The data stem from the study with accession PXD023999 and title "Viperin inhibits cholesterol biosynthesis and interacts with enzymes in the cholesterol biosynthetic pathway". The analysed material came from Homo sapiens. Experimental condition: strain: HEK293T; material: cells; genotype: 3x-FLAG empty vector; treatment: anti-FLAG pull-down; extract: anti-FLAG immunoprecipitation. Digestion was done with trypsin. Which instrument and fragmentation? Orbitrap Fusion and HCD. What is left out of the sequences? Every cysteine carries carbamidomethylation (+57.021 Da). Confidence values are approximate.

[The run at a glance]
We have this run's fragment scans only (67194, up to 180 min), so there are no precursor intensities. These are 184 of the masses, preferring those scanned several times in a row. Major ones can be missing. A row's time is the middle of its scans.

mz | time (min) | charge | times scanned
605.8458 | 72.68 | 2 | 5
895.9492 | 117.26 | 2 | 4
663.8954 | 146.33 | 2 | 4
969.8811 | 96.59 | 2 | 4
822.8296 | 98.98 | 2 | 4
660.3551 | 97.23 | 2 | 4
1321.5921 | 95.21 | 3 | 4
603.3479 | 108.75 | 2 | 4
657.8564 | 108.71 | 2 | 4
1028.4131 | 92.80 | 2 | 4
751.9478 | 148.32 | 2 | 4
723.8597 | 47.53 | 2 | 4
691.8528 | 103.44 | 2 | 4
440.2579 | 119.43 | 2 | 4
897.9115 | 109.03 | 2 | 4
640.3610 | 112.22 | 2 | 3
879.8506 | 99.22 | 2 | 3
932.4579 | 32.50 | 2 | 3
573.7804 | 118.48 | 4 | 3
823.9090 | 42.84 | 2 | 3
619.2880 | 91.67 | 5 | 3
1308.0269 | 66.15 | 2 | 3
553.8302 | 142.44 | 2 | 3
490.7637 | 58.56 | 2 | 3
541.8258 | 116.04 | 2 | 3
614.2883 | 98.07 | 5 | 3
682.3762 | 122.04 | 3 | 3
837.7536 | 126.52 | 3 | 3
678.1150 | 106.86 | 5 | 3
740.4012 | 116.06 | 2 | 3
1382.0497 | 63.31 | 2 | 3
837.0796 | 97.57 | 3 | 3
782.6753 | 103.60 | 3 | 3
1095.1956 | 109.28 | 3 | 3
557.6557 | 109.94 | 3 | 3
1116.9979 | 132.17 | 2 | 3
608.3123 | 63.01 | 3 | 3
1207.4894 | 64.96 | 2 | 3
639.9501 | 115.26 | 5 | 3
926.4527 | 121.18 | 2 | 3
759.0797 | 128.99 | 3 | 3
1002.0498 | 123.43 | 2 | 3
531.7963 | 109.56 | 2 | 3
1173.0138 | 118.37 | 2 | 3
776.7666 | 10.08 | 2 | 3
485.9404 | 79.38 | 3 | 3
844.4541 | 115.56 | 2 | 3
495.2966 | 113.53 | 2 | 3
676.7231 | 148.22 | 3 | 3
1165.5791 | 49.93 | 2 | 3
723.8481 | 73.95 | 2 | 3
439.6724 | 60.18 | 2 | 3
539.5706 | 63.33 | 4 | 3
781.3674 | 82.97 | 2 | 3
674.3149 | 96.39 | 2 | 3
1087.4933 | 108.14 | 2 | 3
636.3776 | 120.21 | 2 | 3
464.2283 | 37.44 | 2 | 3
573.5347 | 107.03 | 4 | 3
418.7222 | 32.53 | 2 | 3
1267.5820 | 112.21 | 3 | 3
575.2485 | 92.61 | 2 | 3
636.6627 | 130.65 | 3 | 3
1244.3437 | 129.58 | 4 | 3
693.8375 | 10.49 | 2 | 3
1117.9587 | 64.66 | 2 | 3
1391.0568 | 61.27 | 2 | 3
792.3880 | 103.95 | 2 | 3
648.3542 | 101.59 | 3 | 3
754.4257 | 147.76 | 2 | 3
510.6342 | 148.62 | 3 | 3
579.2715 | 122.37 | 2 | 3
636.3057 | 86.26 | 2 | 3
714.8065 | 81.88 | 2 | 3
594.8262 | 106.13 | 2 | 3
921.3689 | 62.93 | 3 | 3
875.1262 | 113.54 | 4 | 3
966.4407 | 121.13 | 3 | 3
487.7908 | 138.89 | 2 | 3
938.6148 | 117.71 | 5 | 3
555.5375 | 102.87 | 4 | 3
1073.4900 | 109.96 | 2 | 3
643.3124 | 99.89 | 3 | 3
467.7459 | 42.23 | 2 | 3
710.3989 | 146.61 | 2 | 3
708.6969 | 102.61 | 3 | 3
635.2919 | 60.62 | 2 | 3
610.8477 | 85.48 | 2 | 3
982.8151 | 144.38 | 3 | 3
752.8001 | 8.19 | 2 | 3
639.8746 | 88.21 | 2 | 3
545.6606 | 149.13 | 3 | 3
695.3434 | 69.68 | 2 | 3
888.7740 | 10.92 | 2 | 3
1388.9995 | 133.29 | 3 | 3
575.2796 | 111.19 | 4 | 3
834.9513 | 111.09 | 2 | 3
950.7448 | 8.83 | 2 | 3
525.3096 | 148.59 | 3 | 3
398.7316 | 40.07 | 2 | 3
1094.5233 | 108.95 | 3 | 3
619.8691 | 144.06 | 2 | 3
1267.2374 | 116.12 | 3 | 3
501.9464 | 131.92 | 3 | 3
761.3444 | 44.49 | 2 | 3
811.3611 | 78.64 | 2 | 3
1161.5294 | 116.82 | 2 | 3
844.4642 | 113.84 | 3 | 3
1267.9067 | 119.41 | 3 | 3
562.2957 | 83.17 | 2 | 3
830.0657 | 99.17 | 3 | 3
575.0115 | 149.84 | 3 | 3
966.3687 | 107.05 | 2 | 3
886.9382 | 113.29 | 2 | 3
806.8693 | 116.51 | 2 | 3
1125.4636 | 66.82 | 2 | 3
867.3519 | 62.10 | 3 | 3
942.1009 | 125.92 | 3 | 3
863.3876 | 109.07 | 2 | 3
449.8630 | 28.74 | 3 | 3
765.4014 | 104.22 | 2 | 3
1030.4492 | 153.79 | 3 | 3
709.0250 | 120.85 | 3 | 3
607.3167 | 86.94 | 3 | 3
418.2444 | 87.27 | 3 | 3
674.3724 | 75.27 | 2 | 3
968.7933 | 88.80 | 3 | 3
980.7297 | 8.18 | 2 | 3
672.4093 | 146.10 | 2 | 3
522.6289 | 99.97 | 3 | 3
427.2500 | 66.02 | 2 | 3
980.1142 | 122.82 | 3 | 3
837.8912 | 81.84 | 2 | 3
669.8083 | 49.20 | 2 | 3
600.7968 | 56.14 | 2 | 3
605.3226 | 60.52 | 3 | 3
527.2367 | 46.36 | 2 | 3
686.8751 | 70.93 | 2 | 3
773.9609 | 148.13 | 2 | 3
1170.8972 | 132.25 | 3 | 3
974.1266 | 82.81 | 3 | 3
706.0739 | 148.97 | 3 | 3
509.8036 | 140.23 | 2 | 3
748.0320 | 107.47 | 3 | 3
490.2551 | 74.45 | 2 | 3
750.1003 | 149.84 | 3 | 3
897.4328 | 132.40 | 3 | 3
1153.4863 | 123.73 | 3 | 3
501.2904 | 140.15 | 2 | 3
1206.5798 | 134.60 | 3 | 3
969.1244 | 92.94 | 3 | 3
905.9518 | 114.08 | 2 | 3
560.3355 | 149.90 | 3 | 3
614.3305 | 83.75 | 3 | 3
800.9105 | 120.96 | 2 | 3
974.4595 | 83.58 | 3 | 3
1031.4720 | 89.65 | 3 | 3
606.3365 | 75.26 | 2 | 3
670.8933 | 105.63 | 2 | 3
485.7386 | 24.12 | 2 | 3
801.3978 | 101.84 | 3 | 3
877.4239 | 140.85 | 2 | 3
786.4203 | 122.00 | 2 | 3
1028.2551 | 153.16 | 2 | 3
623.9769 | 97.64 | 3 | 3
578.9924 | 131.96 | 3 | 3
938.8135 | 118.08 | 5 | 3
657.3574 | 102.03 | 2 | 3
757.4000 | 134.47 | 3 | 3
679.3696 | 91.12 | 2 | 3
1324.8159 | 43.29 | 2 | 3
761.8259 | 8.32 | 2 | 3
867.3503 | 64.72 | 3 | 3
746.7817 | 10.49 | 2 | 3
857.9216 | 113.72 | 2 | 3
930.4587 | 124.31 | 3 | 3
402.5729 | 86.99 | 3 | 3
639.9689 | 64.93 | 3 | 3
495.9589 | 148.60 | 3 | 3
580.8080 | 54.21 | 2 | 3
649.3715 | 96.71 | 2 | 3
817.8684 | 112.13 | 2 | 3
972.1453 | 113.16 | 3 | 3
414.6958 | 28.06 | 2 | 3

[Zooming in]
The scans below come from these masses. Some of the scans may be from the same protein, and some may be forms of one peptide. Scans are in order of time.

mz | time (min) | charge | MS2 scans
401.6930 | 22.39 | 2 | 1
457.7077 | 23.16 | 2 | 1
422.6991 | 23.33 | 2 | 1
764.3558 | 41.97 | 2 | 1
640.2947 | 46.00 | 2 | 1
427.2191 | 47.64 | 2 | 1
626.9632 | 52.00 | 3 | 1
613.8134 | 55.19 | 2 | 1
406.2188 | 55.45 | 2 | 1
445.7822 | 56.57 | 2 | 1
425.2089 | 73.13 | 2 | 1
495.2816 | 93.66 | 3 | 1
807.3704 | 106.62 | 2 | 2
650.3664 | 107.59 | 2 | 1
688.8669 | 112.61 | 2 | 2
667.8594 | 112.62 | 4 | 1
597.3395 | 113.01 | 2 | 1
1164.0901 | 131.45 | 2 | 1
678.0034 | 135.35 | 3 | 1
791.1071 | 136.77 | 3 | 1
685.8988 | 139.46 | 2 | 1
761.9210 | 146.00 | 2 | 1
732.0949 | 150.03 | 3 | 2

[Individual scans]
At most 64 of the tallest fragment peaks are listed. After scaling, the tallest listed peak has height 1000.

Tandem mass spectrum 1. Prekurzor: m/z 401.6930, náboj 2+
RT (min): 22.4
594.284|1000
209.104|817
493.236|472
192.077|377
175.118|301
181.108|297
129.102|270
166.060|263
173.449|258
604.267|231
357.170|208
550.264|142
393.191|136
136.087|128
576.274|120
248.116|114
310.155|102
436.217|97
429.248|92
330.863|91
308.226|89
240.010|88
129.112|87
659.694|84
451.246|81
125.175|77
Explained peaks:
175.12	y1
436.22	y4
493.24	y5
594.28	y6
209.10	b2
310.16	b3
576.27	y6-H2O
357.17	y7-H2O^2
181.11	a2
Top candidate: AHTGSSSR
Posterior probability: 0.99

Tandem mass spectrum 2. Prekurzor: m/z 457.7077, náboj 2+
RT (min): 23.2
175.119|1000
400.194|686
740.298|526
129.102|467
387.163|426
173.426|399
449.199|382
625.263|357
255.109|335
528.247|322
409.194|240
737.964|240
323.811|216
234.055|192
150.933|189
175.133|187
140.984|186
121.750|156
Explained peaks:
175.12	y1
528.25	y4
400.19	y6^2
387.16	b3
625.26	b5
740.30	b6
255.11	b2-NH3
449.20	precursor-NH3^2
409.19	int(RDH)
Top candidate: DRDHTDR
Posterior probability: 0.90

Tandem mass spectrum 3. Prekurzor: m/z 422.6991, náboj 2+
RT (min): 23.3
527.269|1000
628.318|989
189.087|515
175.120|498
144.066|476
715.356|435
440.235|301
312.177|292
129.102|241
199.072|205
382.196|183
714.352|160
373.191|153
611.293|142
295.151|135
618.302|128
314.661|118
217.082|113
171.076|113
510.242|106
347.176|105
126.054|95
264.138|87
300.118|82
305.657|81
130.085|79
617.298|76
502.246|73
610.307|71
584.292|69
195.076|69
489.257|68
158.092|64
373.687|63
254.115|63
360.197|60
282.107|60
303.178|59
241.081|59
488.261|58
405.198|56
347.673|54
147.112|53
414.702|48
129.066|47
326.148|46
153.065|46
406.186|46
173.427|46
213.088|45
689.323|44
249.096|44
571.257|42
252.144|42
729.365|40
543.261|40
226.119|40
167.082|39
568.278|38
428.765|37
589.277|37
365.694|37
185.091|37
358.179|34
Explained peaks:
175.12	y1
312.18	y2
440.24	y3
527.27	y4
264.14	y4^2
628.32	y5
314.66	y5^2
729.37	y6
217.08	b2
158.09	y1-NH3
295.15	y2-NH3
510.24	y4-NH3
610.31	y5-H2O
611.29	y5-NH3
305.66	y5-H2O^2
199.07	b2-H2O
300.12	b3-H2O
189.09	a2
Top candidate: DTTSQHR
Posterior probability: 0.99

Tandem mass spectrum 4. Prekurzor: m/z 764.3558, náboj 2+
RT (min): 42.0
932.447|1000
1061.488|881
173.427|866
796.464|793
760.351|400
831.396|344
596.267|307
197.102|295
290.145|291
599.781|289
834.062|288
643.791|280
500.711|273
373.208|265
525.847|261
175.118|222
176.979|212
Explained peaks:
175.12	y1
290.15	y2
760.35	y6
831.40	y7
932.45	y8
1061.49	y9
599.78	y10^2
596.27	b5
Top candidate: IESHETANLQDDR
Posterior probability: 0.99

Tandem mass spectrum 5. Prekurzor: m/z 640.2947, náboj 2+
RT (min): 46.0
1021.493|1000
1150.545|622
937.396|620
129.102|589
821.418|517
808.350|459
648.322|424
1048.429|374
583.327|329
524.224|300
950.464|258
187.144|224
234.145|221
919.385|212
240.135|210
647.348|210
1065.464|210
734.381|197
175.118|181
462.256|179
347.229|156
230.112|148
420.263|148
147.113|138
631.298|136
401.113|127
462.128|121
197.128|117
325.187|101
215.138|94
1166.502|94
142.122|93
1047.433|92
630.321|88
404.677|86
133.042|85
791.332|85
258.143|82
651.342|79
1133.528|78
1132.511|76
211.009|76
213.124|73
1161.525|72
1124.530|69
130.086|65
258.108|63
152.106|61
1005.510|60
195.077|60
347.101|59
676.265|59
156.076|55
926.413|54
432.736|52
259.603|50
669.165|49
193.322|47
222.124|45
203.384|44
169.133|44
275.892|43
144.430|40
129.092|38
Explained peaks:
147.11	y1
234.15	y2
347.23	y3
462.26	y4
648.32	y6
808.35	y7
404.68	y7^2
937.40	y8
1065.46	y9
1166.50	y10
215.14	b2
129.10	y1-H2O
130.09	y1-NH3
791.33	y7-NH3
919.39	y8-H2O
1047.43	y9-H2O
1048.43	y9-NH3
524.22	y9-H2O^2
197.13	b2-H2O
325.19	b3-H2O
187.14	a2
631.30	precursor-H2O^2
230.11	int(TQ)
258.11	int(QE)
347.10	int(ECG)
462.13	int(CGED)
133.04	immonium C(cam)
Top candidate: LTQECGEDLSK
Posterior probability: 0.99
Likely also present: KEAESSPFVER, 2+, precursor 639.82. Ions: y1 175.12, b2 258.14, y5 647.35, y6 734.38, y7 821.42, y8 950.46, y9 1021.49, y10 1150.55

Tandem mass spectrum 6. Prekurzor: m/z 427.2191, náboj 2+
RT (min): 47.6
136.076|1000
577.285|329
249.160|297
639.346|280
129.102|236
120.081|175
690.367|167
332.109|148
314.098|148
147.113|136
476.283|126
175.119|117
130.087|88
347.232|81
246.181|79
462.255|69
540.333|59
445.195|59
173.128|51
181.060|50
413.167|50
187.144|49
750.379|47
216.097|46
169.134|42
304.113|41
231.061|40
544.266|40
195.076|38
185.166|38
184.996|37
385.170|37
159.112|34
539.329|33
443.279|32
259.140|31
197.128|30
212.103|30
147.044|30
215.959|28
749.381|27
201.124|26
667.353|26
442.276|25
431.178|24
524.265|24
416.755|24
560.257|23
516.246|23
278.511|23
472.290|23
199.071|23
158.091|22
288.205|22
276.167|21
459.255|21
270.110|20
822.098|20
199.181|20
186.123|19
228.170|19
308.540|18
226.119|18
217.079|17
Explained peaks:
147.11	y1
246.18	y2
347.23	y3
462.26	y4
577.29	y5
690.37	y6
129.10	y1-H2O
130.09	y1-NH3
228.17	y2-H2O
560.26	y5-NH3
249.16	a2
173.13	int(TV-CO)
201.12	int(TV)
231.06	int(DD)
314.10	int(DDT-H2O)
332.11	int(DDT)
431.18	int(DDTV)
445.20	int(IDDT)
136.08	immonium Y
Top candidate: YIDDTVK
Posterior probability: 0.99

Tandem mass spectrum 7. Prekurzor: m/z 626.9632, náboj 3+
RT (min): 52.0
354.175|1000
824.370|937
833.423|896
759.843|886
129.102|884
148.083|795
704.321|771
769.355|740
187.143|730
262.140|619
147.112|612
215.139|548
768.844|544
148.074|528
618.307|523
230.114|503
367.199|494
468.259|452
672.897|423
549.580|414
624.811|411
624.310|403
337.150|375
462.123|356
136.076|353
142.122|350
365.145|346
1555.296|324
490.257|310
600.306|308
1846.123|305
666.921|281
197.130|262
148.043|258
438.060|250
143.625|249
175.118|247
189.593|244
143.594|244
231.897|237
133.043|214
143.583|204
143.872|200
Against scan 5, the neutral mass is about 599.29 Da heavier. Shared peaks include that scan's b2 and y1. Shifted by that mass, divided by the ion's charge: scan 5's y2 to 833.42 (y7 here), y7^2 to 704.32 (y12^2 here).
Explained peaks:
147.11	y1
262.14	y2
490.26	y4
618.31	y5
833.42	y7
624.31	y11^2
704.32	y12^2
768.84	y13^2
215.14	b2
759.84	b13^2
129.10	y1-H2O
600.31	y5-H2O
824.37	y14-NH3^2
197.13	b2-H2O
187.14	a2
230.11	int(TQ)
133.04	immonium C(cam)
624.81	y11^2+i
Top candidate: LTQECGEDLSKQEVDK
Posterior probability: 0.99

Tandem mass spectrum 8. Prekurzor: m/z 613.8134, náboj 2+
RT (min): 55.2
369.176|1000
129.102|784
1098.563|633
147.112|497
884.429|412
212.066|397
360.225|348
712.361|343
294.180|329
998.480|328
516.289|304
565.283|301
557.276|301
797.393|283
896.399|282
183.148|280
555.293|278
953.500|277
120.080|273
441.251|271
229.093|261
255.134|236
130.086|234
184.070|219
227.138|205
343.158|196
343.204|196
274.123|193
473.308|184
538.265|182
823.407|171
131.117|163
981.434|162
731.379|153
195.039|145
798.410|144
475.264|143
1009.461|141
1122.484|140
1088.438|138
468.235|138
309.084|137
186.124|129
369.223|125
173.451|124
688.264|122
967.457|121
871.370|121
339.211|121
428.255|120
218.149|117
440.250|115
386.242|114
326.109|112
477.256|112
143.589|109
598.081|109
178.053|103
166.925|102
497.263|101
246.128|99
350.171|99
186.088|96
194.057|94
Explained peaks:
147.11	y1
218.15	y2
712.36	y6
953.50	y8
477.26	y8^2
557.28	y9^2
274.12	b2
896.40	b7
1009.46	b8
129.10	y1-H2O
130.09	y1-NH3
428.26	y4-H2O
823.41	y7-NH3
497.26	b4-H2O
246.13	a2
Top candidate: LCLQHEDLAK
Posterior probability: 0.99
Likely also present: NNNSNQNFFK, 2+, precursor 613.78. Ions: b2 229.09, y2 294.18, y3 441.25, y4 555.29, y6 797.39, y7 884.43

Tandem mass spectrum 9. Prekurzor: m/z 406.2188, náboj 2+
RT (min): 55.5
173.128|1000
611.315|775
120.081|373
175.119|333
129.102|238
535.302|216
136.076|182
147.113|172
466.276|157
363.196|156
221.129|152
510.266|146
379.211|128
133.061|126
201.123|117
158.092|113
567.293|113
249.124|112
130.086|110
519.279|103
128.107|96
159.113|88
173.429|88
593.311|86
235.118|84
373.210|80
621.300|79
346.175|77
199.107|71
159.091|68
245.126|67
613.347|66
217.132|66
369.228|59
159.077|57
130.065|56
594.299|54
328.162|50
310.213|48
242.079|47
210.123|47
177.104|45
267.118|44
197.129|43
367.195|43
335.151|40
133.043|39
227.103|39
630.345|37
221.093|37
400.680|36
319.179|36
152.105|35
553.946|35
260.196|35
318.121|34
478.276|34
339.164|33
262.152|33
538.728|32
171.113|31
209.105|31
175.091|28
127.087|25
Explained peaks:
175.12	y1
262.15	y2
363.20	y3
510.27	y4
611.32	y5
201.12	b2
158.09	y1-NH3
245.13	y2-NH3
346.18	y3-NH3
593.31	y5-H2O
173.13	a2
221.13	int(TF-CO)
249.12	int(TF)
120.08	immonium F
Top candidate: SITFTSR
Posterior probability: 0.90

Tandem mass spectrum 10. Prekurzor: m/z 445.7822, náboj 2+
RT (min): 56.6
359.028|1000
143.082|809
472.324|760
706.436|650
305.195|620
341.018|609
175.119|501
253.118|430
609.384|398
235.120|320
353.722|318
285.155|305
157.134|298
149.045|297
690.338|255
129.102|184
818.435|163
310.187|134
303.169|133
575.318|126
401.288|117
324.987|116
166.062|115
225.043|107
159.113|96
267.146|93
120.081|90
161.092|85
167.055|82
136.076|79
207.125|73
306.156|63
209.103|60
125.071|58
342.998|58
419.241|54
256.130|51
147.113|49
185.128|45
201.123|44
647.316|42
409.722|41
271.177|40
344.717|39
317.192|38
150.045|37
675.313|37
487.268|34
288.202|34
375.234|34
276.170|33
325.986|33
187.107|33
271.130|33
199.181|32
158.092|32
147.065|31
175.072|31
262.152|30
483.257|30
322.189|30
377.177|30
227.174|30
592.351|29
Explained peaks: no ion series assigned
Top candidate: none found

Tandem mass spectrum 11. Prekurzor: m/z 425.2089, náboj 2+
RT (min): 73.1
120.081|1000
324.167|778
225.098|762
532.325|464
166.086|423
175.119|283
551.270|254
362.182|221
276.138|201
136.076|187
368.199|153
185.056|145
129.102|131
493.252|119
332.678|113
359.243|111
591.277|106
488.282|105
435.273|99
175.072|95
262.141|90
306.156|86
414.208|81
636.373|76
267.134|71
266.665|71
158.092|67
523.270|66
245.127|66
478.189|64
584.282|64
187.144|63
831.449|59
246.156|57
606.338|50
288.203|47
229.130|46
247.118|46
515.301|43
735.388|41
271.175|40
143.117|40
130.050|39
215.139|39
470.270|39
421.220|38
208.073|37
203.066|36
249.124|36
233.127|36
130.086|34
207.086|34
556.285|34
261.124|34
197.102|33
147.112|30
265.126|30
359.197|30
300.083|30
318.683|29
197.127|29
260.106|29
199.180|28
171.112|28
Explained peaks:
175.12	y1
288.20	y2
435.27	y3
532.33	y4
266.67	y4^2
203.07	b2
158.09	y1-NH3
271.18	y2-NH3
515.30	y4-NH3
185.06	b2-H2O
300.08	b3-H2O
175.07	a2
120.08	immonium F
Top candidate: DSDPFIR
Posterior probability: 0.98

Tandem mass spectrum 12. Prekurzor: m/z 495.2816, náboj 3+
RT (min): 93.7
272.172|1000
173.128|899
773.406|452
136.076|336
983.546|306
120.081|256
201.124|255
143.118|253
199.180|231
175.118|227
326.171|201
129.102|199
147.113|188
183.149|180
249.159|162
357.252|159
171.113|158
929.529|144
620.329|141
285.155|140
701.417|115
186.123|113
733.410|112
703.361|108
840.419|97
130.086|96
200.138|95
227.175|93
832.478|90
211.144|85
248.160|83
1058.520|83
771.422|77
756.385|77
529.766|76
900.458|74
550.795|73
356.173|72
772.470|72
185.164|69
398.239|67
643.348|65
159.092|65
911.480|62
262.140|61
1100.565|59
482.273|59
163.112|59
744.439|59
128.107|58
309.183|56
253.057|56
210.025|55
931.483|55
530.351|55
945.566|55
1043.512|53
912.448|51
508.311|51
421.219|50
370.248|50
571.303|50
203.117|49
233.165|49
Explained peaks:
175.12	y1
571.30	y5
771.42	y7
900.46	y8
1100.57	y10
550.80	y10^2
171.11	b2
143.12	a2
Top candidate: IGVLSLESLHASTR selected as M+1
Posterior probability: 0.70

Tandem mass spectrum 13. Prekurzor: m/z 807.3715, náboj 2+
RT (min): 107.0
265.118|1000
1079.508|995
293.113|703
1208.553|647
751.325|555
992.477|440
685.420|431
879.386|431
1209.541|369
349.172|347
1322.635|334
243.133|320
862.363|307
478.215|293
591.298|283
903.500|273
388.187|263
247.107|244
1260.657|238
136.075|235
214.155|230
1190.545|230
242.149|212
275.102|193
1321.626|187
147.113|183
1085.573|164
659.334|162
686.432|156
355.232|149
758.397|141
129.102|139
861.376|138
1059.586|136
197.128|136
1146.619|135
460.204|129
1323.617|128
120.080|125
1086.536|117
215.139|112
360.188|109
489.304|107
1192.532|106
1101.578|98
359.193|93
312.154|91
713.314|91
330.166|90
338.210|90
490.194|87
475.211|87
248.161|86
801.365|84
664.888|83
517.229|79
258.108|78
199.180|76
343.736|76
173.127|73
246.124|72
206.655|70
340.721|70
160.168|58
Explained peaks:
147.11	y1
349.17	y3
478.22	y4
591.30	y5
751.33	y6
879.39	y7
992.48	y8
1079.51	y9
1208.55	y10
1321.63	y11
293.11	b2
129.10	y1-H2O
460.20	y4-H2O
861.38	y7-H2O
862.36	y7-NH3
1190.55	y10-H2O
275.10	b2-H2O
388.19	b3-H2O
517.23	b4-H2O
265.12	a2
214.16	int(LQ-CO)
215.14	int(LE-CO)
242.15	int(LQ)
243.13	int(LE)
312.15	int(LES-H2O)
330.17	int(LES)
490.19	int(CLES)
136.08	immonium Y
Top candidate: EYLESLQCLESDK
Posterior probability: 0.99

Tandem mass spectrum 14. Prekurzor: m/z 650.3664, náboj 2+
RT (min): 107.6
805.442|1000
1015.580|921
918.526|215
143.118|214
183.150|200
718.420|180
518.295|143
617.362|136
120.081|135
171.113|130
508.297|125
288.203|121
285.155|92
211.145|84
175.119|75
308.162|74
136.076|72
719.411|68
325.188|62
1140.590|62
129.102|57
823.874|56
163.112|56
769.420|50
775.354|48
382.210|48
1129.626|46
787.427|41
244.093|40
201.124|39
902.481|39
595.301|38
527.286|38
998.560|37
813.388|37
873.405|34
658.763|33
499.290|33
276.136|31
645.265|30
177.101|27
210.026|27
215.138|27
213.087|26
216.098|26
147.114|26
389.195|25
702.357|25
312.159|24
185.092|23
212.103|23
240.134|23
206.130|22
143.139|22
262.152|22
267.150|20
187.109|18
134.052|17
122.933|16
Explained peaks:
175.12	y1
288.20	y2
518.30	y4
617.36	y5
718.42	y6
805.44	y7
918.53	y8
1015.58	y9
508.30	y9^2
1129.63	y10
171.11	b2
285.16	b3
382.21	b4
787.43	y7-H2O
998.56	y9-NH3
499.29	y9-H2O^2
143.12	a2
183.15	int(PI-CO)
201.12	int(IS)
211.15	int(PI)
212.10	int(NP)
325.19	int(LNP)
Top candidate: GLNPISTVTELR
Posterior probability: 0.99

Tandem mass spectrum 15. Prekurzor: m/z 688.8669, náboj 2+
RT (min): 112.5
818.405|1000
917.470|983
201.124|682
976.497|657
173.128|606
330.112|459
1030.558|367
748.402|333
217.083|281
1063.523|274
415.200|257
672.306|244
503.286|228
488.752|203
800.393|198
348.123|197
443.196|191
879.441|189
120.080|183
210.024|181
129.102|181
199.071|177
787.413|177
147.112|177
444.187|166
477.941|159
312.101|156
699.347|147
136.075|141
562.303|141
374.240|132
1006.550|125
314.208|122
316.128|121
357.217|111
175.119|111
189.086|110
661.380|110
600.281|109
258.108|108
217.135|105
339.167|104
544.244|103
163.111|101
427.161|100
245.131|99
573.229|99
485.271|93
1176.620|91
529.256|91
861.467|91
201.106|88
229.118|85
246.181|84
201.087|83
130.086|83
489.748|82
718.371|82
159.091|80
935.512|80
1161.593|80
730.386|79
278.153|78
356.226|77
Explained peaks:
147.11	y1
278.15	y2
562.30	y5
661.38	y6
748.40	y7
879.44	y8
976.50	y9
488.75	y9^2
1063.52	y10
1176.62	y11
201.12	b2
314.21	b3
129.10	y1-H2O
130.09	y1-NH3
730.39	y7-H2O
173.13	a2
415.20	int(PMSV)
600.28	int(PMSVNA)
Top candidate: SLLSPMSVNAVMK
Posterior probability: 0.99

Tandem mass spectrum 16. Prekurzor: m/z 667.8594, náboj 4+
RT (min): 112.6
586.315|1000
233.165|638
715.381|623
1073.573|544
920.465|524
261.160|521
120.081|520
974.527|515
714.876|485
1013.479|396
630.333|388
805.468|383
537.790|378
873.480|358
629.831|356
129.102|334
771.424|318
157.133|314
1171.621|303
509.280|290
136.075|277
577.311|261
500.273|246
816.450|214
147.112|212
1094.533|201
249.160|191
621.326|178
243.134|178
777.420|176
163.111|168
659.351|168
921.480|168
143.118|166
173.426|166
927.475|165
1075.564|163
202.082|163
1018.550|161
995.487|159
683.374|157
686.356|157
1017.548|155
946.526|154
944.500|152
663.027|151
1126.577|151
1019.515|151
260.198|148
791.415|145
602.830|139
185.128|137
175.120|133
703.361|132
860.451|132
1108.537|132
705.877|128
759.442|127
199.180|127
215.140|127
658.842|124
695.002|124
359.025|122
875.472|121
Explained peaks:
147.11	y1
260.20	y2
921.48	y8
1018.55	y9
1075.56	y10
630.33	y12^2
715.38	y14^2
185.13	b2
683.37	b8
1013.48	b12
1126.58	b13
129.10	y1-H2O
621.33	y12-H2O^2
995.49	b12-H2O
157.13	a2
202.08	int(GSG)
Top candidate: AIGSSPLGSGEGLLGLSPGPNGH(+15.99)SHLLK
Posterior probability: 0.15
Other contenders: AIGSSPLGSGEGLLGLSPGPNGHSH(+15.99)LLK - 0.15
These differ only in where the modification sits.

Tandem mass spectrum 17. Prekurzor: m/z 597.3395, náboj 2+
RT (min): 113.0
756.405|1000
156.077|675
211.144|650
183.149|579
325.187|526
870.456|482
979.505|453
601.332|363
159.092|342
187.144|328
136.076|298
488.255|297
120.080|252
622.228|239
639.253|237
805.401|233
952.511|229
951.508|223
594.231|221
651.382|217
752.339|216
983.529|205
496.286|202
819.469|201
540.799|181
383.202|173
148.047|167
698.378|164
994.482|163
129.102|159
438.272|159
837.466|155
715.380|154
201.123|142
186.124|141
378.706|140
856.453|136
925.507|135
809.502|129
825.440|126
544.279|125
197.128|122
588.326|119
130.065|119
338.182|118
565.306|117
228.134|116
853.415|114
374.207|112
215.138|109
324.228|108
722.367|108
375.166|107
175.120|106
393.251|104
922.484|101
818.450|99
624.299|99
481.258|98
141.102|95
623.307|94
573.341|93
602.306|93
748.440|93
Explained peaks:
156.08	y1
383.20	y3
496.29	y4
756.41	y6
378.71	y6^2
870.46	y7
983.53	y8
540.80	y9^2
211.14	b2
324.23	b3
438.27	b4
698.38	b6
925.51	b8
853.42	y7-NH3
183.15	a2
588.33	precursor-H2O^2
325.19	int(PLN)
374.21	int(PYL)
375.17	int(NPY)
601.33	int(PYLNL)
136.08	immonium Y
Top candidate: IPLNPYLNLH
Posterior probability: 0.99

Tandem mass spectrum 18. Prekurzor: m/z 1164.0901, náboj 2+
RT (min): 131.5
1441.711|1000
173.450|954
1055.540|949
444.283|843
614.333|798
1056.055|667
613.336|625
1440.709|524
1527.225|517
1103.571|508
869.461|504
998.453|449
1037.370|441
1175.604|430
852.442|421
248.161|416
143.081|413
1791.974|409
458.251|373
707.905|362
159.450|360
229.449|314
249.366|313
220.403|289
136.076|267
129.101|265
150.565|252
Explained peaks: no ion series assigned
Top candidate: no reliable match

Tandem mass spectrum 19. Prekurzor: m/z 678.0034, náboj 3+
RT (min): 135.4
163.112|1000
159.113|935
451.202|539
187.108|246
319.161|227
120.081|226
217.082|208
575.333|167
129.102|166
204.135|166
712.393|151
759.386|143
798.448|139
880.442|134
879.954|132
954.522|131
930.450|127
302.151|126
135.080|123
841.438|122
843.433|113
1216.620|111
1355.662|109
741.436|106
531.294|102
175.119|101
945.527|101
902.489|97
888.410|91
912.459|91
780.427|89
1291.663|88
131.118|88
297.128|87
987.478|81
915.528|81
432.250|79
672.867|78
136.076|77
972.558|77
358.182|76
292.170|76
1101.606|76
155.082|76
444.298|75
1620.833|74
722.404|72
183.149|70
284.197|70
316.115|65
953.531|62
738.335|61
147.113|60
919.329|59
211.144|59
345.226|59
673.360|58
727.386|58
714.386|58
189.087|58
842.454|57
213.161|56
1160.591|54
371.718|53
Explained peaks:
175.12	y1
444.30	y4
575.33	y5
712.39	y6
841.44	y7
954.52	y8
1101.61	y9
1216.62	y10
672.87	y11^2
722.40	y12^2
879.95	y15^2
120.08	immonium F
Top candidate: LCAEDVKDFLEHMAVVR
Posterior probability: 0.99

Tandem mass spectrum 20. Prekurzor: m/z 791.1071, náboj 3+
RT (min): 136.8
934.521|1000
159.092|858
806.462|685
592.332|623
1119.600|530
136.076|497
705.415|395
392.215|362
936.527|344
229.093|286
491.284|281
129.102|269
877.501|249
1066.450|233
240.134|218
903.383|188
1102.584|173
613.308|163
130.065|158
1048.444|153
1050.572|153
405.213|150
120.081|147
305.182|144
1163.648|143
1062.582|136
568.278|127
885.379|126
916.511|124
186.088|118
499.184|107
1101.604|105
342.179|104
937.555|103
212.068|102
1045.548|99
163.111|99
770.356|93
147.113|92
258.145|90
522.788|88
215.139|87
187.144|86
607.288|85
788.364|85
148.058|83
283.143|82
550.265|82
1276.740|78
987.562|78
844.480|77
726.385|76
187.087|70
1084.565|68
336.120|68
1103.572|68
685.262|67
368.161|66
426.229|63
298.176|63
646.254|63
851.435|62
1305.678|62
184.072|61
Explained peaks:
147.11	y1
613.31	y7
726.39	y8
936.53	y10
1050.57	y11
1163.65	y12
1276.74	y13
229.09	b2
342.18	b3
129.10	y1-H2O
212.07	b2-NH3
Top candidate: NNLGPSASLQLLLNPLLHGSAGGK
Posterior probability: 0.90

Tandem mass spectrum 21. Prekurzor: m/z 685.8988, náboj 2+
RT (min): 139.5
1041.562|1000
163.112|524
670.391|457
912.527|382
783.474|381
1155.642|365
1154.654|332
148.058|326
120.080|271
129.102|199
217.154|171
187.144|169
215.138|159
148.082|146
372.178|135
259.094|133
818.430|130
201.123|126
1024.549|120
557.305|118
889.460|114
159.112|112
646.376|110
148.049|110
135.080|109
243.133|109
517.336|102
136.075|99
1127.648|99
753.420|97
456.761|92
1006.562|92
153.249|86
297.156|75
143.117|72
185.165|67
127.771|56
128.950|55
Explained peaks:
217.15	y2
557.31	b6
670.39	b7
783.47	b8
912.53	b9
456.76	b9^2
1041.56	b10
1154.65	b11
1024.55	b10-NH3
201.12	int(IS)
215.14	int(LE-CO)
243.13	int(LE)
259.09	int(EE)
372.18	int(LEE)
Top candidate: KGGISNILEELVV
Posterior probability: 0.99

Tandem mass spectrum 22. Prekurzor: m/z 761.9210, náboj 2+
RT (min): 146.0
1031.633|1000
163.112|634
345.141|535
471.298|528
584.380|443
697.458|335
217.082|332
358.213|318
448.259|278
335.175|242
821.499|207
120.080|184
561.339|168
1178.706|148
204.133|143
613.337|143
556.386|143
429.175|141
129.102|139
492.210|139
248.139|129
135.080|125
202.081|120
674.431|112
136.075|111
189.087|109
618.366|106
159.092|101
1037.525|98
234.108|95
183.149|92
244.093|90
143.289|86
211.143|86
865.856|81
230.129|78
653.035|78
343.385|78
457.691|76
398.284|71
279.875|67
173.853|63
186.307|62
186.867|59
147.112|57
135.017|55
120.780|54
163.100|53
Explained peaks:
147.11	y1
204.13	y2
335.18	y3
448.26	y4
561.34	y5
674.43	y6
821.50	y7
1031.63	y9
1178.71	y10
217.08	b2
345.14	b3
492.21	b4
129.10	y1-H2O
189.09	a2
183.15	int(PL-CO)
211.14	int(PL)
244.09	int(DQ)
358.21	int(FPL)
471.30	int(PLFL)
584.38	int(PLFLI)
120.08	immonium F
Top candidate: TDQFPLFLIIMGK
Posterior probability: 0.99

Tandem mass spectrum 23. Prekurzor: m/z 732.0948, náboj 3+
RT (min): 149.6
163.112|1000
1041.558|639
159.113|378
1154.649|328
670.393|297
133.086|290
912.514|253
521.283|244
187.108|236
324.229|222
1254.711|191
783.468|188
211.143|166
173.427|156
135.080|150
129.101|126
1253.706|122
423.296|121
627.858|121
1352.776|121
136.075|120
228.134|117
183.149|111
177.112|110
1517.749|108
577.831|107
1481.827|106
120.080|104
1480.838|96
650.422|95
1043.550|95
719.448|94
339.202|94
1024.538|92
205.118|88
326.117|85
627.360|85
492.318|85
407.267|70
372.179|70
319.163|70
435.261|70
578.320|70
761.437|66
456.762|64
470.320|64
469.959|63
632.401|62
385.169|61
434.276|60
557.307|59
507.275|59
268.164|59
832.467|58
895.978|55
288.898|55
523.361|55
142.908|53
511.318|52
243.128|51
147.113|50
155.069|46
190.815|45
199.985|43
Compared with scan 21, this peptide measures about 823.48 Da heavier. The peaks in common include that scan's b6, b7, b8, b9, b9^2, b10 and b11.
Explained peaks:
205.12	y2
557.31	b6
670.39	b7
783.47	b8
912.51	b9
456.76	b9^2
1041.56	b10
521.28	b10^2
1154.65	b11
577.83	b11^2
1253.71	b12
627.36	b12^2
1352.78	b13
1480.84	b14
187.11	y2-H2O
339.20	b4-NH3
1024.54	b10-NH3
228.13	int(GGI)
324.23	int(PLL)
372.18	int(LEE)
423.30	int(PLLV)
627.86	b12^2+i
Top candidate: KGGISNILEELVVQPLLVSVS
Posterior probability: 0.99

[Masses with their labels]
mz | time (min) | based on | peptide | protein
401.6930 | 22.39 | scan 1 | AHTGSSSR | GPATCH4
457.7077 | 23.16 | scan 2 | DRDHTDR | PHF3
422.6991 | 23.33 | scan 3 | DTTSQHR | PHF3 (or a close relative)
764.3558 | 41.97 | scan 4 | IESHETANLQDDR | PHF3
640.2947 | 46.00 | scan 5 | LTQECGEDLSK | POLR3E
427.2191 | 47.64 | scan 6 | YIDDTVK | PHF3
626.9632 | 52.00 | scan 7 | LTQECGEDLSKQEVDK | POLR3E
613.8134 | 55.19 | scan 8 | LCLQHEDLAK | NCAPD3
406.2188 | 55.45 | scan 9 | SITFTSR | PHF3 (or a close relative)
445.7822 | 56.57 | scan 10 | not assigned | -
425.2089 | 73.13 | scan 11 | DSDPFIR | NCAPD3
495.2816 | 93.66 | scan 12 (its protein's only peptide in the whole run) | IGVLSLESLHASTR selected as M+1 (uncertain) | VPS13B, if the peptide is right (rests on one peptide)
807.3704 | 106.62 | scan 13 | EYLESLQCLESDK | RANBP2 (or a close relative)
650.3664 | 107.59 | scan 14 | GLNPISTVTELR | CCT4
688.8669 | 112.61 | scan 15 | SLLSPMSVNAVMK | CCT4
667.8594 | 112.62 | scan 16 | AIGSSPLGSGEGLLGLSPGPNGH(+15.99)SHLLK (only a guess) | RAVER1 (or a close relative), if the peptide is right
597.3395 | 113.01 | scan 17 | IPLNPYLNLH | RAVER1
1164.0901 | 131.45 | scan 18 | not assigned | -
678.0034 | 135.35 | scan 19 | LCAEDVKDFLEHMAVVR | POLR3E
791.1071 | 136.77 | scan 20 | NNLGPSASLQLLLNPLLHGSAGGK | RAVER1 (or a close relative)
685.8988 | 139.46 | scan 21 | KGGISNILEELVV | CCT4
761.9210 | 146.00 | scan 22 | TDQFPLFLIIMGK | FAF1
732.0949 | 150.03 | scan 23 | KGGISNILEELVVQPLLVSVS | CCT4

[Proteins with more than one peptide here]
- Scans 2, 3, 4, 6 and 9: 5 peptides of PHD finger protein 3 (PHF3, Q92576). These scans cover residues 459-471, 818-824, 1104-1110, 1779-1785 and 2028-2034 of its 2039 residues. 2 of the peptides could also come from a close relative.
- Scans 5, 7 and 19: 3 peptides of DNA-directed RNA polymerase III subunit RPC5 (POLR3E, Q9NVU0). These scans cover residues 377-393 and 672-687 of its 708 residues.
- Scans 8 and 11: 2 peptides of Condensin-2 complex subunit D3 (NCAPD3, P42695). These scans cover residues 930-939 and 989-995 of its 1498 residues.
- Scans 14, 15, 21 and 23: 4 peptides of T-complex protein 1 subunit delta (CCT4, P50991). These scans cover residues 181-193, 470-481 and 497-517 of its 539 residues.
- Scans 17 and 20: 2 peptides of Isoform 2 of Ribonucleoprotein PTB-binding 1 (RAVER1, Q8IY67-2). These scans cover residues 335-358 and 504-513 of its 739 residues. 1 of the peptides could also come from a close relative. Scan 16 may belong here too.